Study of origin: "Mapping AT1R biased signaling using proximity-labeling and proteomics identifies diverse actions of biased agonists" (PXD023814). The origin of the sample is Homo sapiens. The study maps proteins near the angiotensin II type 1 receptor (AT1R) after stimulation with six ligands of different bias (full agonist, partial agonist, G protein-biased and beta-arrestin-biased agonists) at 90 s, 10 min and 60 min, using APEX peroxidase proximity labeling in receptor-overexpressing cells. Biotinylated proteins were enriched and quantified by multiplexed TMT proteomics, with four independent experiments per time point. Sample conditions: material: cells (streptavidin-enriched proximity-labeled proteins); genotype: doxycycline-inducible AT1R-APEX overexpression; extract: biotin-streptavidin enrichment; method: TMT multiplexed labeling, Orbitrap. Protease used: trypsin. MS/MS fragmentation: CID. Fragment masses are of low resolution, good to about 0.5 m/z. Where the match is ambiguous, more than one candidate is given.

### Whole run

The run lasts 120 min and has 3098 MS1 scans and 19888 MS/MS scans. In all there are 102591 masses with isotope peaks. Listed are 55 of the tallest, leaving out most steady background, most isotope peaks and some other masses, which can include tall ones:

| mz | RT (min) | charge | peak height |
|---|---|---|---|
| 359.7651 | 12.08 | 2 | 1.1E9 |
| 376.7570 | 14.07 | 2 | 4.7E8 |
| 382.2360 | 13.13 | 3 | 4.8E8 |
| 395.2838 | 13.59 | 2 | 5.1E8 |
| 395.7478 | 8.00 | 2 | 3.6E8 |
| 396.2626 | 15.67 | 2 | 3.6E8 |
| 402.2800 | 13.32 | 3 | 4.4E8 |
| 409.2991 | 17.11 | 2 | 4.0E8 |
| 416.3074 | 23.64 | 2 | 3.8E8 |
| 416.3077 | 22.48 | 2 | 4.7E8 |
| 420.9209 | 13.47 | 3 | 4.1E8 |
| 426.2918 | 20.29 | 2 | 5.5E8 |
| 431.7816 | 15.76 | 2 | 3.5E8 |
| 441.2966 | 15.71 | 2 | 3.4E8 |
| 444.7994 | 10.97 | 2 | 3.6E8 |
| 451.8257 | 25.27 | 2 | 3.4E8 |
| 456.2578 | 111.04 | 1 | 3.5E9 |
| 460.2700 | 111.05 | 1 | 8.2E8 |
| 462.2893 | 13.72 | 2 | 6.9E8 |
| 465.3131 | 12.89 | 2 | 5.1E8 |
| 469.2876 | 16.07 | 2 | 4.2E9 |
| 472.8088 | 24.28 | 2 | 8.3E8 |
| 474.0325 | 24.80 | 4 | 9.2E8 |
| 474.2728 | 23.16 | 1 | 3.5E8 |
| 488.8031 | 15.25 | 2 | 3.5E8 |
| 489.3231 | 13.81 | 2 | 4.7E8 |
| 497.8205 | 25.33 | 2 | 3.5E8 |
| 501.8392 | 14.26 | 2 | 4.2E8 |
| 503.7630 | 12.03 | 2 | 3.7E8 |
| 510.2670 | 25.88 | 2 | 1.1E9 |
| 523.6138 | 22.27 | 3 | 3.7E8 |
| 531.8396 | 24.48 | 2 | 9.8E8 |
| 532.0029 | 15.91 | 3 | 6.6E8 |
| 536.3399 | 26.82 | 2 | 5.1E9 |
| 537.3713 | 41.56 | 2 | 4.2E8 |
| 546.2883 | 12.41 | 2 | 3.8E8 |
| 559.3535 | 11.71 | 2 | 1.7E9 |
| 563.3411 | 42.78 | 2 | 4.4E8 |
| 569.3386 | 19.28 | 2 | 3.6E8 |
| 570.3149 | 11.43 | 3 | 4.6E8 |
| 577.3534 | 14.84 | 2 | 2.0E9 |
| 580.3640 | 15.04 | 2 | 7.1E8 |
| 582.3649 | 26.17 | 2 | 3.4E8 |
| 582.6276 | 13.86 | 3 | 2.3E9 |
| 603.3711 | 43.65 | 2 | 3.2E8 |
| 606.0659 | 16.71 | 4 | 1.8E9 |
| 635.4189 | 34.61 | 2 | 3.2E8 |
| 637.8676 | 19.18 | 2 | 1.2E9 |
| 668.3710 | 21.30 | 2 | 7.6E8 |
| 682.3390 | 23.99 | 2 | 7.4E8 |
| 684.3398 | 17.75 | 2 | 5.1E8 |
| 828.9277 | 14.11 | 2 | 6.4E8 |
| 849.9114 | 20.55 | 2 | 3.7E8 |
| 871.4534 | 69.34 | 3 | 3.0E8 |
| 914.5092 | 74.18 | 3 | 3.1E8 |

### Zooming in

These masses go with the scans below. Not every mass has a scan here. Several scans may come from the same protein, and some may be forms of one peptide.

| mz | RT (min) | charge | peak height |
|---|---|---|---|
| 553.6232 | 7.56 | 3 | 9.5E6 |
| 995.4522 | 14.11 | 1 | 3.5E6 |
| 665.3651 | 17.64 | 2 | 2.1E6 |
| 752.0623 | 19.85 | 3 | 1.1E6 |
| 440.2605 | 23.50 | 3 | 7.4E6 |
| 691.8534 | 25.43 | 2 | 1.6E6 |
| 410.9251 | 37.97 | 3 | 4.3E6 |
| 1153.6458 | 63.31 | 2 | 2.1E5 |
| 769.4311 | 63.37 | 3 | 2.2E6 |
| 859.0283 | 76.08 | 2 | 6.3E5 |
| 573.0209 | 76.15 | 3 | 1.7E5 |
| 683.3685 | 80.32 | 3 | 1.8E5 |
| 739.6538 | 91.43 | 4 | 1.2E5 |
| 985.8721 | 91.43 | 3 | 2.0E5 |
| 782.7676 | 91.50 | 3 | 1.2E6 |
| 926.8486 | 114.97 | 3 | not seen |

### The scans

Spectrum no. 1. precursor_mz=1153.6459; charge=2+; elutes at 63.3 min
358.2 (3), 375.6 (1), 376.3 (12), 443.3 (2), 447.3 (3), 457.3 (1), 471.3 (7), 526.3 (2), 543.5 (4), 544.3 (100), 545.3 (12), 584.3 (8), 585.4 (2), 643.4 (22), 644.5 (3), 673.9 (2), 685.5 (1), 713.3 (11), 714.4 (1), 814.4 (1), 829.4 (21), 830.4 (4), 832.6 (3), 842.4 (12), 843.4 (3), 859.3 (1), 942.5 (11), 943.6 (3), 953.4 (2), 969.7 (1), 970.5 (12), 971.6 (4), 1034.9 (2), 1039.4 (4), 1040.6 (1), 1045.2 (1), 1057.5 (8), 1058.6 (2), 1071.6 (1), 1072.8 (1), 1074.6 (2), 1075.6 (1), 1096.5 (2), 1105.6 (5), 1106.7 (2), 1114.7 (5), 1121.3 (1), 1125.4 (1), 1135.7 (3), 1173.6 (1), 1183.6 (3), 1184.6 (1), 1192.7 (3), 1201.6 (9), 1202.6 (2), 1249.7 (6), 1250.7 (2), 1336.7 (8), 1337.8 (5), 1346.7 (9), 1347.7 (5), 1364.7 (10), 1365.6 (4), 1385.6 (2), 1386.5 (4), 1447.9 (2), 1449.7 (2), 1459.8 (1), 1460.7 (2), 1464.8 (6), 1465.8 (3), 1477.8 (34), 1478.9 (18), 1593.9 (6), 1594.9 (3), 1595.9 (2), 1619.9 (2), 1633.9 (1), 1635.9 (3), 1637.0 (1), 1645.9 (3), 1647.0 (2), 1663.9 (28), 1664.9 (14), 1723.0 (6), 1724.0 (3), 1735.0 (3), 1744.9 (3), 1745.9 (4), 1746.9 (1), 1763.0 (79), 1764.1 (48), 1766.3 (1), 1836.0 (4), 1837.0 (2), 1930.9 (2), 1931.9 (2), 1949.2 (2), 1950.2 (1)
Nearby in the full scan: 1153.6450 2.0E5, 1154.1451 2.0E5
Assignment: (+229.16)-QIIEEQSGSYIWVPAK(+229.16)
Probability: 99%
Ions assigned: y(1) 376.3, y(2) 447.3, b(2) 471.3, y(3) 544.3, y(3) isotope 545.3, b(3) 584.3, b(3) isotope 585.4, y(4) 643.4, y(4) isotope 644.5, b(4) 713.3, b(4) isotope 714.4, y(5) 829.4, y(5) isotope 830.4, b(5) 842.4, b(5) isotope 843.4, y(6) or a(6) 942.5, b(6) 970.5, b(6) isotope 971.6, b(7)-H2O 1039.4, b(7) 1057.5, b(7) isotope 1058.6, y(7) 1105.6, y(7) isotope 1106.7, b(8) 1114.7, b(9)-H2O 1183.6, y(8) 1192.7, b(9) 1201.6, b(9) isotope 1202.6, y(9) 1249.7, y(9) isotope 1250.7, b(10)-H2O 1346.7, b(10) 1364.7, b(10) isotope 1365.6, y(11) 1464.8, y(11) isotope 1465.8, b(11) 1477.8, b(11) isotope 1478.9, y(12) 1593.9, y(12) isotope 1594.9, a(12) 1635.9, b(12)-H2O 1645.9, b(12)-H2O isotope 1647.0, b(12) 1663.9, b(12) isotope 1664.9, y(13) 1723.0, y(13) isotope 1724.0, a(13) 1735.0, b(13)-H2O 1744.9, b(13)-NH3 1745.9, b(13)-NH3 isotope 1746.9, b(13) 1763.0, b(13) isotope 1764.1, y(14) 1836.0, y(14) isotope 1837.0, y(15) 1949.2, y(15) isotope 1950.2

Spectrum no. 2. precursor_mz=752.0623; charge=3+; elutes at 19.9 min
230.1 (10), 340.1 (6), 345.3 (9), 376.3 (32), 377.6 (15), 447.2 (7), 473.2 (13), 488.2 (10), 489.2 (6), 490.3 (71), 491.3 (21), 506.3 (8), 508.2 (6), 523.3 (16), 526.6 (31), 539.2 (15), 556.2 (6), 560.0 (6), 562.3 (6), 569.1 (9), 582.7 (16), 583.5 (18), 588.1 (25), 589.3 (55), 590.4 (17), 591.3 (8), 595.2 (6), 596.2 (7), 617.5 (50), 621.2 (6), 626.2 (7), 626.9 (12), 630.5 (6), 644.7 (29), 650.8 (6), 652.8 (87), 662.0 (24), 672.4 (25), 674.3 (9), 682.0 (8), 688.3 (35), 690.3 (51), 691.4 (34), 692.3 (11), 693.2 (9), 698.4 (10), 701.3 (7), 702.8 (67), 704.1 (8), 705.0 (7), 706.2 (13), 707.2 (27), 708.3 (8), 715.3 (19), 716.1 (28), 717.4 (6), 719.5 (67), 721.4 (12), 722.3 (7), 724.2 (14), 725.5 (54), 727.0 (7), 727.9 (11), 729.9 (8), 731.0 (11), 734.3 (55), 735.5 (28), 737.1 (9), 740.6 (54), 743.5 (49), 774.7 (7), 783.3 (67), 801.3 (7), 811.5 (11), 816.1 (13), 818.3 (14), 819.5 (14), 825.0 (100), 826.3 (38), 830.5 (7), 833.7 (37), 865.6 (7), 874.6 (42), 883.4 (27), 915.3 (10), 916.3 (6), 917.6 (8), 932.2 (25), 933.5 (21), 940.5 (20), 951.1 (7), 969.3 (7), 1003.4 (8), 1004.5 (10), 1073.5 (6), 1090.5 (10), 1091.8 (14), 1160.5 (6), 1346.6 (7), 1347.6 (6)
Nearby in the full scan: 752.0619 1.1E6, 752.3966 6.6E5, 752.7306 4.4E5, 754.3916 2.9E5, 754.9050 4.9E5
Assignment: (+229.16)-EEEHAPELSANQTVNK(+229.16)
Probability: 99%
Ions assigned: y(1) 376.3, b(4)++ 377.6, y(2)-NH3 473.2, b(2) 488.2, y(2) 490.3, y(2) isotope 491.3, b(7)++ 526.6, b(8)++ 582.7, y(3) 589.3, y(3) isotope 590.4, b(9)-H2O++ or b(3) 617.5, b(9)++ 626.2, b(10)-H2O++ 652.8, b(10)++ 662.0, y(4)-H2O 672.4, y(4) 690.3, y(11)++ 715.3, b(12)++ 783.3, y(5) 818.3, b(13)++ 833.7, y(7) 1003.4, y(8) 1090.5

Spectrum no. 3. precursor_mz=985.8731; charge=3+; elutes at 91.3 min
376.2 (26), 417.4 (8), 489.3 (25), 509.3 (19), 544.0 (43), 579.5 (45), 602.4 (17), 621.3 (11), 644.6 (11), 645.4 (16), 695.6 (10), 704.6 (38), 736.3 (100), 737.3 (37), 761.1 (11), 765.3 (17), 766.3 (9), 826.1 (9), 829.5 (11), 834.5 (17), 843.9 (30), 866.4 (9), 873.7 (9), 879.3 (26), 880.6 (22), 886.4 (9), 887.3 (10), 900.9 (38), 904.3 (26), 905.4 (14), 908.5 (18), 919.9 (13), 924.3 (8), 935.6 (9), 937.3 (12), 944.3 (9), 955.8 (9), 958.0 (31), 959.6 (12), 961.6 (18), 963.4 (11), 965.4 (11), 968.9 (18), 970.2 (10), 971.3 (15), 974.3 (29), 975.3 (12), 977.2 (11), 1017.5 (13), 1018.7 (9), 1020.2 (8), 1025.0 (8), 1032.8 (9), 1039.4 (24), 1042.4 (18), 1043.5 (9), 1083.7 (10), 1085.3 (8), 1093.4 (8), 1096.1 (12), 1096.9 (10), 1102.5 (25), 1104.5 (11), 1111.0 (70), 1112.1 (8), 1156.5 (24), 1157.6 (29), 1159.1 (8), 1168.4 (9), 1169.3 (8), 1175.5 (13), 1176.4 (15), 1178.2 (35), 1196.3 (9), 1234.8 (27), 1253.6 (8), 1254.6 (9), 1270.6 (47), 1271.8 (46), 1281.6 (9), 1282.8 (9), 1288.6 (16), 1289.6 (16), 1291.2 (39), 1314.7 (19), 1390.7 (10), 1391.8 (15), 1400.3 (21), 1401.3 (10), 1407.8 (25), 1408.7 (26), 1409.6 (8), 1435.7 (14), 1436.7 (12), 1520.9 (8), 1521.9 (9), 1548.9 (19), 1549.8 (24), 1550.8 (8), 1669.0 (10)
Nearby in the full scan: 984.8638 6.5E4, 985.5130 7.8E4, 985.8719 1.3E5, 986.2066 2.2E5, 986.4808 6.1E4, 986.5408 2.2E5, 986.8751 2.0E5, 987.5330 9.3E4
Assignment: (+229.16)-VYEDPALSAIFLHNNYNYILK(+229.16)
Probability: 99%
Ions assigned: y(1) 376.2, b(5)++ 417.4, y(2) 489.3, y(3) 602.4, b(3) 621.3, y(9)++ 704.6, b(4) 736.3, b(4) isotope 737.3, y(10)++ 761.1, y(4) 765.3, y(4) isotope 766.3, y(11)++ or b(13)-H2O++ 834.5, b(13)++ 843.9, b(6)-H2O 886.4, b(14)++ 900.9, b(6) 904.3, b(6) isotope 905.4, b(15)++ 958.0, y(14)++ 970.2, b(7) or y(15)-H2O++ 1017.5, b(16)++ 1039.4, y(6) 1042.4, y(6) isotope 1043.5, b(17)++ 1096.1, b(8) 1104.5, y(17)++ 1111.0, y(7) 1156.5, y(18)-H2O++ 1159.1, b(9) 1175.5, y(8)-NH3 1253.6, y(8) 1270.6, y(8) isotope 1271.8, b(20)-H2O++ 1281.6, b(10) 1288.6, b(10) isotope 1289.6, y(9)-NH3 1390.7, y(9) 1407.8, y(9) isotope 1408.7, b(11) 1435.7, b(11) isotope 1436.7, b(12) 1548.9

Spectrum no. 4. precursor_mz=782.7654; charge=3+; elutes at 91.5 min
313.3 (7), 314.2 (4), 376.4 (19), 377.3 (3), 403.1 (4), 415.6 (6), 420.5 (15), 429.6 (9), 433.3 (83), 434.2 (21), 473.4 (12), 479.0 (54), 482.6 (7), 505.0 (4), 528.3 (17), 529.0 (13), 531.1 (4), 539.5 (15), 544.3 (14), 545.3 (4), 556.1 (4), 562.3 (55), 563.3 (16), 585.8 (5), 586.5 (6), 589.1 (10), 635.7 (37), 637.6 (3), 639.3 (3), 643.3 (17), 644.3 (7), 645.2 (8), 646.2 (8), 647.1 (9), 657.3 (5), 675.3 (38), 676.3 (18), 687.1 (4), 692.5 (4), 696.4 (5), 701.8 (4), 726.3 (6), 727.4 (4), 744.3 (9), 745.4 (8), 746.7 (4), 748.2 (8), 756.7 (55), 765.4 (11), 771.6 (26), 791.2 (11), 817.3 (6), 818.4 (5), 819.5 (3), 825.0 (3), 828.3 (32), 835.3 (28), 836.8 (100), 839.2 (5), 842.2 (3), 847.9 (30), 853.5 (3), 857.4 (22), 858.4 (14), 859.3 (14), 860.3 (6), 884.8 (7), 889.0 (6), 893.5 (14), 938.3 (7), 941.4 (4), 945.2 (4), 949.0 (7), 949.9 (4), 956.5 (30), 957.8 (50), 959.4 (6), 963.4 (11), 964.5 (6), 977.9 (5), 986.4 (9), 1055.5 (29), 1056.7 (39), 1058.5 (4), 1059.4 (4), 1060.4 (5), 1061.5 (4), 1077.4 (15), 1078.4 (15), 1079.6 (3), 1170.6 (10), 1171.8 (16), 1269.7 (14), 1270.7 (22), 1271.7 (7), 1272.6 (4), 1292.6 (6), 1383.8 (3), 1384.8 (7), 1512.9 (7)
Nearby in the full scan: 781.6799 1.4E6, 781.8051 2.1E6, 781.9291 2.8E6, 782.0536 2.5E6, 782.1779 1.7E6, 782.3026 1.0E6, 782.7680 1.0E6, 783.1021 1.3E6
Assignment: (+229.16)-QWVTLVVDVNQC(+57.02)LEGK(+229.16)
Probability: 99%
Ions assigned: y(2) 433.3, y(2) isotope 434.2, b(7)++ 528.3, b(2) 544.3, y(3) 562.3, y(3) isotope 563.3, b(8)++ 585.8, y(8)++ 589.1, b(9)++ 635.7, b(3) 643.3, b(3) isotope 644.3, y(4) 675.3, y(4) isotope 676.3, b(4)-H2O 726.3, b(4) 744.3, b(11)++ 756.7, y(5)-H2O 817.3, y(5) 835.3, b(12)++ 836.8, b(5) 857.4, b(5) isotope 858.4, b(6) 956.5, b(14)++ 957.8, y(6) 963.4, y(6) isotope 964.5, b(7) 1055.5, y(7)-H2O 1059.4, y(7)-NH3 1060.4, y(7)-NH3 isotope 1061.5, y(7) 1077.4, b(8) 1170.6, b(9) 1269.7, b(10) 1383.8

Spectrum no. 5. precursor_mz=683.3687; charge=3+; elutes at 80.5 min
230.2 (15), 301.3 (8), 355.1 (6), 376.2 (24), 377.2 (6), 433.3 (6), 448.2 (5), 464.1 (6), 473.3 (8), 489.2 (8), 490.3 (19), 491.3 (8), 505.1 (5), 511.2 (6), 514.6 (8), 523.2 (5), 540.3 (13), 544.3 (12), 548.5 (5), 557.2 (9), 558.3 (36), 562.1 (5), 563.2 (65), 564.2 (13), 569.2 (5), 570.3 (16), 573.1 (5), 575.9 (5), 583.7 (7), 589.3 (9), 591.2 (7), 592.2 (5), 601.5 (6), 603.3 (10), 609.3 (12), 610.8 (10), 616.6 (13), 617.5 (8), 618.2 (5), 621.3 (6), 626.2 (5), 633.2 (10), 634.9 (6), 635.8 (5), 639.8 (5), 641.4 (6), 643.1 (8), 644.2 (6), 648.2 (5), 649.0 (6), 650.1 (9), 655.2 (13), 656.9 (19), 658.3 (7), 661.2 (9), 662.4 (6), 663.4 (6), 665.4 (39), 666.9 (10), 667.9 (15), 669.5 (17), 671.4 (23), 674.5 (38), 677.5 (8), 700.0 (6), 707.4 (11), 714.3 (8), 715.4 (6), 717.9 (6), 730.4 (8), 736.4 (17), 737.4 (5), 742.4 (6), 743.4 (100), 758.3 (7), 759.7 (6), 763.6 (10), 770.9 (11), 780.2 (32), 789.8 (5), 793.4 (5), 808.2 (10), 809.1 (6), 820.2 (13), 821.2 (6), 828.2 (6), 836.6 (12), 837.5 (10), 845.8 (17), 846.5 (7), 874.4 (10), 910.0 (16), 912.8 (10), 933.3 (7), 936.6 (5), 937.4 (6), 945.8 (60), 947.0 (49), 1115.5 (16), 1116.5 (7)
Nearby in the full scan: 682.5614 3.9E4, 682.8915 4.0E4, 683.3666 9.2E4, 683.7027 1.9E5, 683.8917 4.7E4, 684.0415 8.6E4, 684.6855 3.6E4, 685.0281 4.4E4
Assignment: (+229.16)-AFDSGIIPMEFVNK(+229.16) + a sodium ion in place of a proton (+21.982 Da) (site open)
Probability: 90%
Ions assigned: b(1) 301.3, y(1) 376.2, y(1) isotope 377.2, b(2) 448.2, y(2) 490.3, y(2) isotope 491.3, y(7)++ 558.3, b(3) 563.2, b(3) isotope 564.2, y(3) 589.3, b(4) 650.1, b(10)++ 656.9, y(9)++ 671.4, y(10)++ 700.0, b(5) 707.4, y(4) 736.4, y(4) isotope 737.4, y(11)++ 743.4, b(12)-H2O++ 770.9, b(12)++ 780.2, b(6) 820.2, b(6) isotope 821.2, y(13)++ 874.4, b(7) 933.3, y(7) 1115.5, y(7) isotope 1116.5

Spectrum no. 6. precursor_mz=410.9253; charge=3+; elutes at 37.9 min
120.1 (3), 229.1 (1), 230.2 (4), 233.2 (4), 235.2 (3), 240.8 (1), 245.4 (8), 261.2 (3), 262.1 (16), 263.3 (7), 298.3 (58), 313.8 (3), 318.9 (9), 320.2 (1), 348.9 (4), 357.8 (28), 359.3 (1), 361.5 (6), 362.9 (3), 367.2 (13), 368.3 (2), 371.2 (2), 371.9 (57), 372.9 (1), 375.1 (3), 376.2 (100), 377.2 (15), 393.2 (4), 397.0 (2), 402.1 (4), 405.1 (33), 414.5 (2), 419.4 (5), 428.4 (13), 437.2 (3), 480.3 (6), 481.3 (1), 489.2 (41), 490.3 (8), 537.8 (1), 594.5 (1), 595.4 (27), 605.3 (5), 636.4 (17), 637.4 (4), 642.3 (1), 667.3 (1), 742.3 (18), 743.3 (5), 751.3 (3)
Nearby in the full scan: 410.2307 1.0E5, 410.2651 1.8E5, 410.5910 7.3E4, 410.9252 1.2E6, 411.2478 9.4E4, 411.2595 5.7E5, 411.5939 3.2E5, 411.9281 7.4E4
Assignment: (+229.16)-MQGVPLK(+229.16)
Probability: 30%
Lower-ranked matches: other [70%]
Ions assigned: y(2)++ or b(2)++ 245.4, y(5)++ or b(5)++ 371.9, y(1) 376.2, y(1) isotope 377.2, precursor-H2O+++ 405.1, b(6)-H2O++ 419.4, b(6)++ 428.4, y(2) or b(2) 489.2, b(5) or y(5) 742.3

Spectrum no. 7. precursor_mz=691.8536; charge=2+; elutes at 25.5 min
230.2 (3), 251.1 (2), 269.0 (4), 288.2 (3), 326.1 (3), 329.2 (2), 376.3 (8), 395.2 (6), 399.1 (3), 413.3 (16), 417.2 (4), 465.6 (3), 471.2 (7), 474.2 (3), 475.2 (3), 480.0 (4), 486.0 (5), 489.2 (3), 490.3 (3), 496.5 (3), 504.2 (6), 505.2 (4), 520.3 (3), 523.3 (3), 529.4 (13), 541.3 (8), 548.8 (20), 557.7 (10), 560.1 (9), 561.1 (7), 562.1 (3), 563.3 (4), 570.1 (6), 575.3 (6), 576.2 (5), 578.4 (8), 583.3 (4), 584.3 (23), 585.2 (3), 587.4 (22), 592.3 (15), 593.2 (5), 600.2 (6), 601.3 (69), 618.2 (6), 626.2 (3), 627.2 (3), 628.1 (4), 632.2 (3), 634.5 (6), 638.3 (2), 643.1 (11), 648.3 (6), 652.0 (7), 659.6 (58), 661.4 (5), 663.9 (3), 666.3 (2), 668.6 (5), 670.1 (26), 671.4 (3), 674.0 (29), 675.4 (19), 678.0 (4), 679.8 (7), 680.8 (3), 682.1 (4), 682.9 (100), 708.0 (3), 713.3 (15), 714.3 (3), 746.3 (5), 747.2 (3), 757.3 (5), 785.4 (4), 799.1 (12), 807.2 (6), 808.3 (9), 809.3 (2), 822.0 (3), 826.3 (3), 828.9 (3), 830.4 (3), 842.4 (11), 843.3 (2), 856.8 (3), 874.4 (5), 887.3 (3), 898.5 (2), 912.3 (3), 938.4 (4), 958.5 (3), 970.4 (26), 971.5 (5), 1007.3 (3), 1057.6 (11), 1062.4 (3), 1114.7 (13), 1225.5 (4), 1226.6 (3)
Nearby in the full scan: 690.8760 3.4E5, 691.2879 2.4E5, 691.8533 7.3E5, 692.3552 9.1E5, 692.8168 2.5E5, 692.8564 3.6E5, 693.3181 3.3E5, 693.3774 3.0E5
Compared with scan 1, the neutral mass is about 923.58 Da lighter. Shared peaks include that scan's b(2), b(3), b(4), b(5), b(6), b(7) and b(8). Shifted by that mass: that scan's y(8) to 269.0 (y(2) here), y(9) to 326.1 (y(3) here), y(11) to 541.3 (y(5) here), y(12) to 670.1 (y(6) here), y(13) to 799.1 (y(7) here).
Assignment: (+229.16)-QIIEEQSGSY
Probability: 99%
Ions assigned: y(2) 269.0, y(3) 326.1, y(4) 413.3, b(2) 471.2, y(5) 541.3, b(3) 584.3, b(3) isotope 585.2, y(6) 670.1, precursor-H2O++ 682.9, b(4) 713.3, b(4) isotope 714.3, y(7) 799.1, b(5) 842.4, b(5) isotope 843.3, y(8) 912.3, b(6) 970.4, b(6) isotope 971.5, b(7) 1057.6, b(8) 1114.7

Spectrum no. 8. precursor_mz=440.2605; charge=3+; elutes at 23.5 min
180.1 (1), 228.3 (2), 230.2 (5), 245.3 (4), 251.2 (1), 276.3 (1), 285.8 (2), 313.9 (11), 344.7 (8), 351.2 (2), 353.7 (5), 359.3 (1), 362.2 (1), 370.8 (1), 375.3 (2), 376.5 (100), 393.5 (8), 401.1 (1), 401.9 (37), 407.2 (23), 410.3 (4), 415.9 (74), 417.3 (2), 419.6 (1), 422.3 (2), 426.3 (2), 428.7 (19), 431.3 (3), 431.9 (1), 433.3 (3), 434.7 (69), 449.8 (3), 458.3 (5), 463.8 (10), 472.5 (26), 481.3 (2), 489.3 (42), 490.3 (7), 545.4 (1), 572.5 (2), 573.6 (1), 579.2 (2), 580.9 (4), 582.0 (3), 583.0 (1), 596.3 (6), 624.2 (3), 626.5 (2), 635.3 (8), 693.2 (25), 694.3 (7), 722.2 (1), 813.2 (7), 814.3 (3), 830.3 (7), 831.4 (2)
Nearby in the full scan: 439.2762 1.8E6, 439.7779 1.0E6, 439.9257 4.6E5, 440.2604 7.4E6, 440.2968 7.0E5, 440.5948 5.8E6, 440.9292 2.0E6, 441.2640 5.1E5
Assignment: no reliable match

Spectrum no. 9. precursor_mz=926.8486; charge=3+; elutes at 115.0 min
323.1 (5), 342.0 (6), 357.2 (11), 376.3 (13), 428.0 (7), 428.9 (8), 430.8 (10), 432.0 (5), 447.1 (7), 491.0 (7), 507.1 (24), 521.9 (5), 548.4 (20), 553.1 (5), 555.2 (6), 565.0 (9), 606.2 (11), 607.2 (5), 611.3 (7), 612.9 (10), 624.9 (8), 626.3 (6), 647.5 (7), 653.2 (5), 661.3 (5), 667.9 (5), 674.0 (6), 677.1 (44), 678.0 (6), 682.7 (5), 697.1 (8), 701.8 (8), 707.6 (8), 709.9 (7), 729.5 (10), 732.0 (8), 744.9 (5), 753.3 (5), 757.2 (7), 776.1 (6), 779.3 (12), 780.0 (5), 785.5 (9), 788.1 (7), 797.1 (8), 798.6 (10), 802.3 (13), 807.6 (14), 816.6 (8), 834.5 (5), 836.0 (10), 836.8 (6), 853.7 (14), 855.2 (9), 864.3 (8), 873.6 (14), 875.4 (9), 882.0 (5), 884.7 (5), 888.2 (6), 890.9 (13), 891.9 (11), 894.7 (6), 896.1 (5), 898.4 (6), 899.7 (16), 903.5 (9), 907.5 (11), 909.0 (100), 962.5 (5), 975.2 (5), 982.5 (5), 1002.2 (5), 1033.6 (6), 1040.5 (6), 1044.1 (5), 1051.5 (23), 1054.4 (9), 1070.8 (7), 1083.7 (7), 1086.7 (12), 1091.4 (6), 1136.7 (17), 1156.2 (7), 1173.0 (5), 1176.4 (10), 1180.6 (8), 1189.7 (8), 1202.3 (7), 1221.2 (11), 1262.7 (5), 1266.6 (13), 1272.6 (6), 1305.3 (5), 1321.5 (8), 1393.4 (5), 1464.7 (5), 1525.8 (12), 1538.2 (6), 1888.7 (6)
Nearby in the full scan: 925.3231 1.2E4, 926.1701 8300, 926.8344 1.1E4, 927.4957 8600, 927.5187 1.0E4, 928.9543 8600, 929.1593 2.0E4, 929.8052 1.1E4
Assignment: (+229.16)-VQLNIQDLLQMQYEGVAVMK(+229.16)
Probability: 99%
Ions assigned: y(1) 376.3, y(2) 507.1, y(3) 606.2, y(3) isotope 607.2, y(4) 677.1, y(4) isotope 678.0, b(5)-H2O 779.3, b(6)-H2O 907.5, b(13)++ 909.0, y(7) 962.5, b(7) 1040.5, b(16)++ 1051.5, b(18)++ 1136.7, b(9) 1266.6, b(11) 1525.8

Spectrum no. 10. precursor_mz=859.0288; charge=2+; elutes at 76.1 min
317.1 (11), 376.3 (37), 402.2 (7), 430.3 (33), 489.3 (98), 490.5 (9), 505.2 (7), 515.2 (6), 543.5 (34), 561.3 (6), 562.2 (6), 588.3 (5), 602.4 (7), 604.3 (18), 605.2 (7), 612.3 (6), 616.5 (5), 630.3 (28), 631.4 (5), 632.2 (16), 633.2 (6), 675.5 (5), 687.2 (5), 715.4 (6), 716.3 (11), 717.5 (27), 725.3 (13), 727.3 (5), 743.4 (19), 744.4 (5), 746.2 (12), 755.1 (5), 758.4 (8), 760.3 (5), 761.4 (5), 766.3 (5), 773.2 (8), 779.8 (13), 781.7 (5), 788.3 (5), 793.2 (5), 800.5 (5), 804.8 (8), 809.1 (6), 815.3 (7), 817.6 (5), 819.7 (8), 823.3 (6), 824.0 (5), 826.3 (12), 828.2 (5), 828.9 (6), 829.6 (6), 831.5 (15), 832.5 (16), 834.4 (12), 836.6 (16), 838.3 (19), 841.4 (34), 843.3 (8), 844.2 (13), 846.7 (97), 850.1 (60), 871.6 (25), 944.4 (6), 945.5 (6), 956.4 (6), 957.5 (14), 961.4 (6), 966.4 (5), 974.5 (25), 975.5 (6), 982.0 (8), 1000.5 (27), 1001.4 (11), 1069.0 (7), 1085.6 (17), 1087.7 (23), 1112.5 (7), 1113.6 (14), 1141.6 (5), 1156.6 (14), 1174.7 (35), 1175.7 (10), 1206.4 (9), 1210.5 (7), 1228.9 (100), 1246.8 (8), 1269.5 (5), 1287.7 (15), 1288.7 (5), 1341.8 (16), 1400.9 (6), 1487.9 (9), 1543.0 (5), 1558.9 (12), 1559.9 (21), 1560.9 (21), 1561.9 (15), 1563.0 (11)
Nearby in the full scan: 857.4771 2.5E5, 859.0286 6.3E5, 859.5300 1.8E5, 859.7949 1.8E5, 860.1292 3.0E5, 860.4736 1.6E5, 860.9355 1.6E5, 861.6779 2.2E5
Assignment: (+229.16)-SLLSLQELDLK(+229.16)
Probability: 99%
Ions assigned: b(1) 317.1, y(1) 376.3, a(2) 402.2, b(2) 430.3, y(2) 489.3, y(2) isotope 490.5, a(3) 515.2, b(3) 543.5, a(4) 602.4, y(3) 604.3, y(3) isotope 605.2, b(4)-H2O 612.3, b(4) 630.3, b(4) isotope 631.4, y(4) 717.5, b(5)-H2O 725.3, b(5) 743.4, b(5) isotope 744.4, y(5)-NH3 829.6, y(5) 846.7, precursor-H2O++ 850.1, b(6) 871.6, y(6)-NH3 957.5, y(6) 974.5, y(6) isotope 975.5, b(7) 1000.5, b(7) isotope 1001.4, y(7) 1087.7, b(8) 1113.6, y(8)-H2O 1156.6, y(8) 1174.7, y(8) isotope 1175.7, b(9)-H2O 1210.5, b(9) 1228.9, y(9) 1287.7, y(9) isotope 1288.7, b(10) 1341.8, y(10) 1400.9

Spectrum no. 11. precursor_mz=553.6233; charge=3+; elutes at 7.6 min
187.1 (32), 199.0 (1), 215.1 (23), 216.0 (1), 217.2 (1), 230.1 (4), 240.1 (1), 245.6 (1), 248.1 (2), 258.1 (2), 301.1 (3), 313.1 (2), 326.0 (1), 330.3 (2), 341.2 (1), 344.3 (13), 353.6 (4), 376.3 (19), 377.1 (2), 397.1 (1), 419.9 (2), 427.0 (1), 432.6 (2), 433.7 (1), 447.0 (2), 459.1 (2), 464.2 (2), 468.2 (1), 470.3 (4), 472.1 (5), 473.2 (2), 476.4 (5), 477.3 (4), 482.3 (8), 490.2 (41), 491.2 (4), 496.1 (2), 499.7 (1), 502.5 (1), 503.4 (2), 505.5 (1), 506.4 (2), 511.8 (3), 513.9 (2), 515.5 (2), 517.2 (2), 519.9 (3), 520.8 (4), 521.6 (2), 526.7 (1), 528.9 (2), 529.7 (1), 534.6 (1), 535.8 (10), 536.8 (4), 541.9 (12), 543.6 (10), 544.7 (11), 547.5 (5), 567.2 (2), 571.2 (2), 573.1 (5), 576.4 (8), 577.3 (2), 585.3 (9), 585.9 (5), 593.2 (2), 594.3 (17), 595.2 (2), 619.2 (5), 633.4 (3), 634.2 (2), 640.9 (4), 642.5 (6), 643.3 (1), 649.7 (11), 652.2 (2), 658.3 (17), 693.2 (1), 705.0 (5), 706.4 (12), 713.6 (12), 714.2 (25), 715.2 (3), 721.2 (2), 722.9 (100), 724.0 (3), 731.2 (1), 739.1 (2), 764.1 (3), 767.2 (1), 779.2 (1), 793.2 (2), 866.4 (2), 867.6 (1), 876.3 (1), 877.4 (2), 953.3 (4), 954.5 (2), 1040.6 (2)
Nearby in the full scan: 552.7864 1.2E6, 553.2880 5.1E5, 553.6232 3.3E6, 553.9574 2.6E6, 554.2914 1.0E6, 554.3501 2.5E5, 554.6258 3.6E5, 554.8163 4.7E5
Assignment: TLEQTGHVSSENK(+229.16)
Probability: 99%
Ions assigned: a(2) 187.1, b(2) 215.1, b(3) 344.3, y(1) 376.3, b(4) 472.1, y(2) 490.2, y(2) isotope 491.2, b(10)++ 520.8, y(8)++ 543.6, b(5) 573.1, b(11)++ or y(9)-H2O++ 585.3, y(9)++ 594.3, y(3) 619.2, b(12)++ 642.5, y(10)-H2O++ or y(10)-NH3++ 649.7, y(10)++ 658.3, y(4) 706.4, y(11)-NH3++ or y(11)-H2O++ 714.2, y(11)++ 722.9, b(8) 866.4, b(8) isotope 867.6, b(10) 1040.6

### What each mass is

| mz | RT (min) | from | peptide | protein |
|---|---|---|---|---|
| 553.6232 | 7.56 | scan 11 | TLEQTGHVSSENK(+229.16) | IQGAP2 |
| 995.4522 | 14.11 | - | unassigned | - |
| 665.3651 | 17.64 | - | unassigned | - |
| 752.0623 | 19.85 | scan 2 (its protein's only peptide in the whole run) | (+229.16)-EEEHAPELSANQTVNK(+229.16) | GPATCH1 (rests on one peptide) |
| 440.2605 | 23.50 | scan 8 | unassigned | - |
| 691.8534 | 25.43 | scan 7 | (+229.16)-QIIEEQSGSY | DLG1 |
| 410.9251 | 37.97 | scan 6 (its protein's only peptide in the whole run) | (+229.16)-MQGVPLK(+229.16) (only a guess) | SATB1, if the peptide is right (rests on one peptide) |
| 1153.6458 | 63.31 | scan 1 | (+229.16)-QIIEEQSGSYIWVPAK(+229.16) | DLG1 |
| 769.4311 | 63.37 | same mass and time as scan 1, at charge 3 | (+229.16)-QIIEEQSGSYIWVPAK(+229.16) | DLG1 |
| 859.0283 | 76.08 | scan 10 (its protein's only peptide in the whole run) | (+229.16)-SLLSLQELDLK(+229.16) | LRRC8C (rests on one peptide) |
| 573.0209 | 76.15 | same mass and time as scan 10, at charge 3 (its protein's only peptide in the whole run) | (+229.16)-SLLSLQELDLK(+229.16) | LRRC8C (rests on one peptide) |
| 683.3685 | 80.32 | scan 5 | (+229.16)-AFDSGIIPMEFVNK(+229.16), carrying a sodium ion in place of a proton (+21.982 Da) at an undetermined site | ACLY |
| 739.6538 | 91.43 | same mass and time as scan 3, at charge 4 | (+229.16)-VYEDPALSAIFLHNNYNYILK(+229.16) | EXOC7 |
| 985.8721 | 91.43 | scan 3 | (+229.16)-VYEDPALSAIFLHNNYNYILK(+229.16) | EXOC7 |
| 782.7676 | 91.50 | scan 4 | (+229.16)-QWVTLVVDVNQC(+57.02)LEGK(+229.16) | IQGAP2 |
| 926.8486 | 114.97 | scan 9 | (+229.16)-VQLNIQDLLQMQYEGVAVMK(+229.16) | IQGAP2 |

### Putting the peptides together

- Scans 1 and 7: 2 peptides of Disks large homolog 1 (DLG1, Q12959). These scans cover residues 886-901 of its 904 residues.
- Scans 4, 9 and 11: 3 peptides of Ras GTPase-activating-like protein IQGAP2 (IQGAP2, Q13576). These scans cover residues 537-552, 1380-1392 and 1533-1552 of its 1575 residues.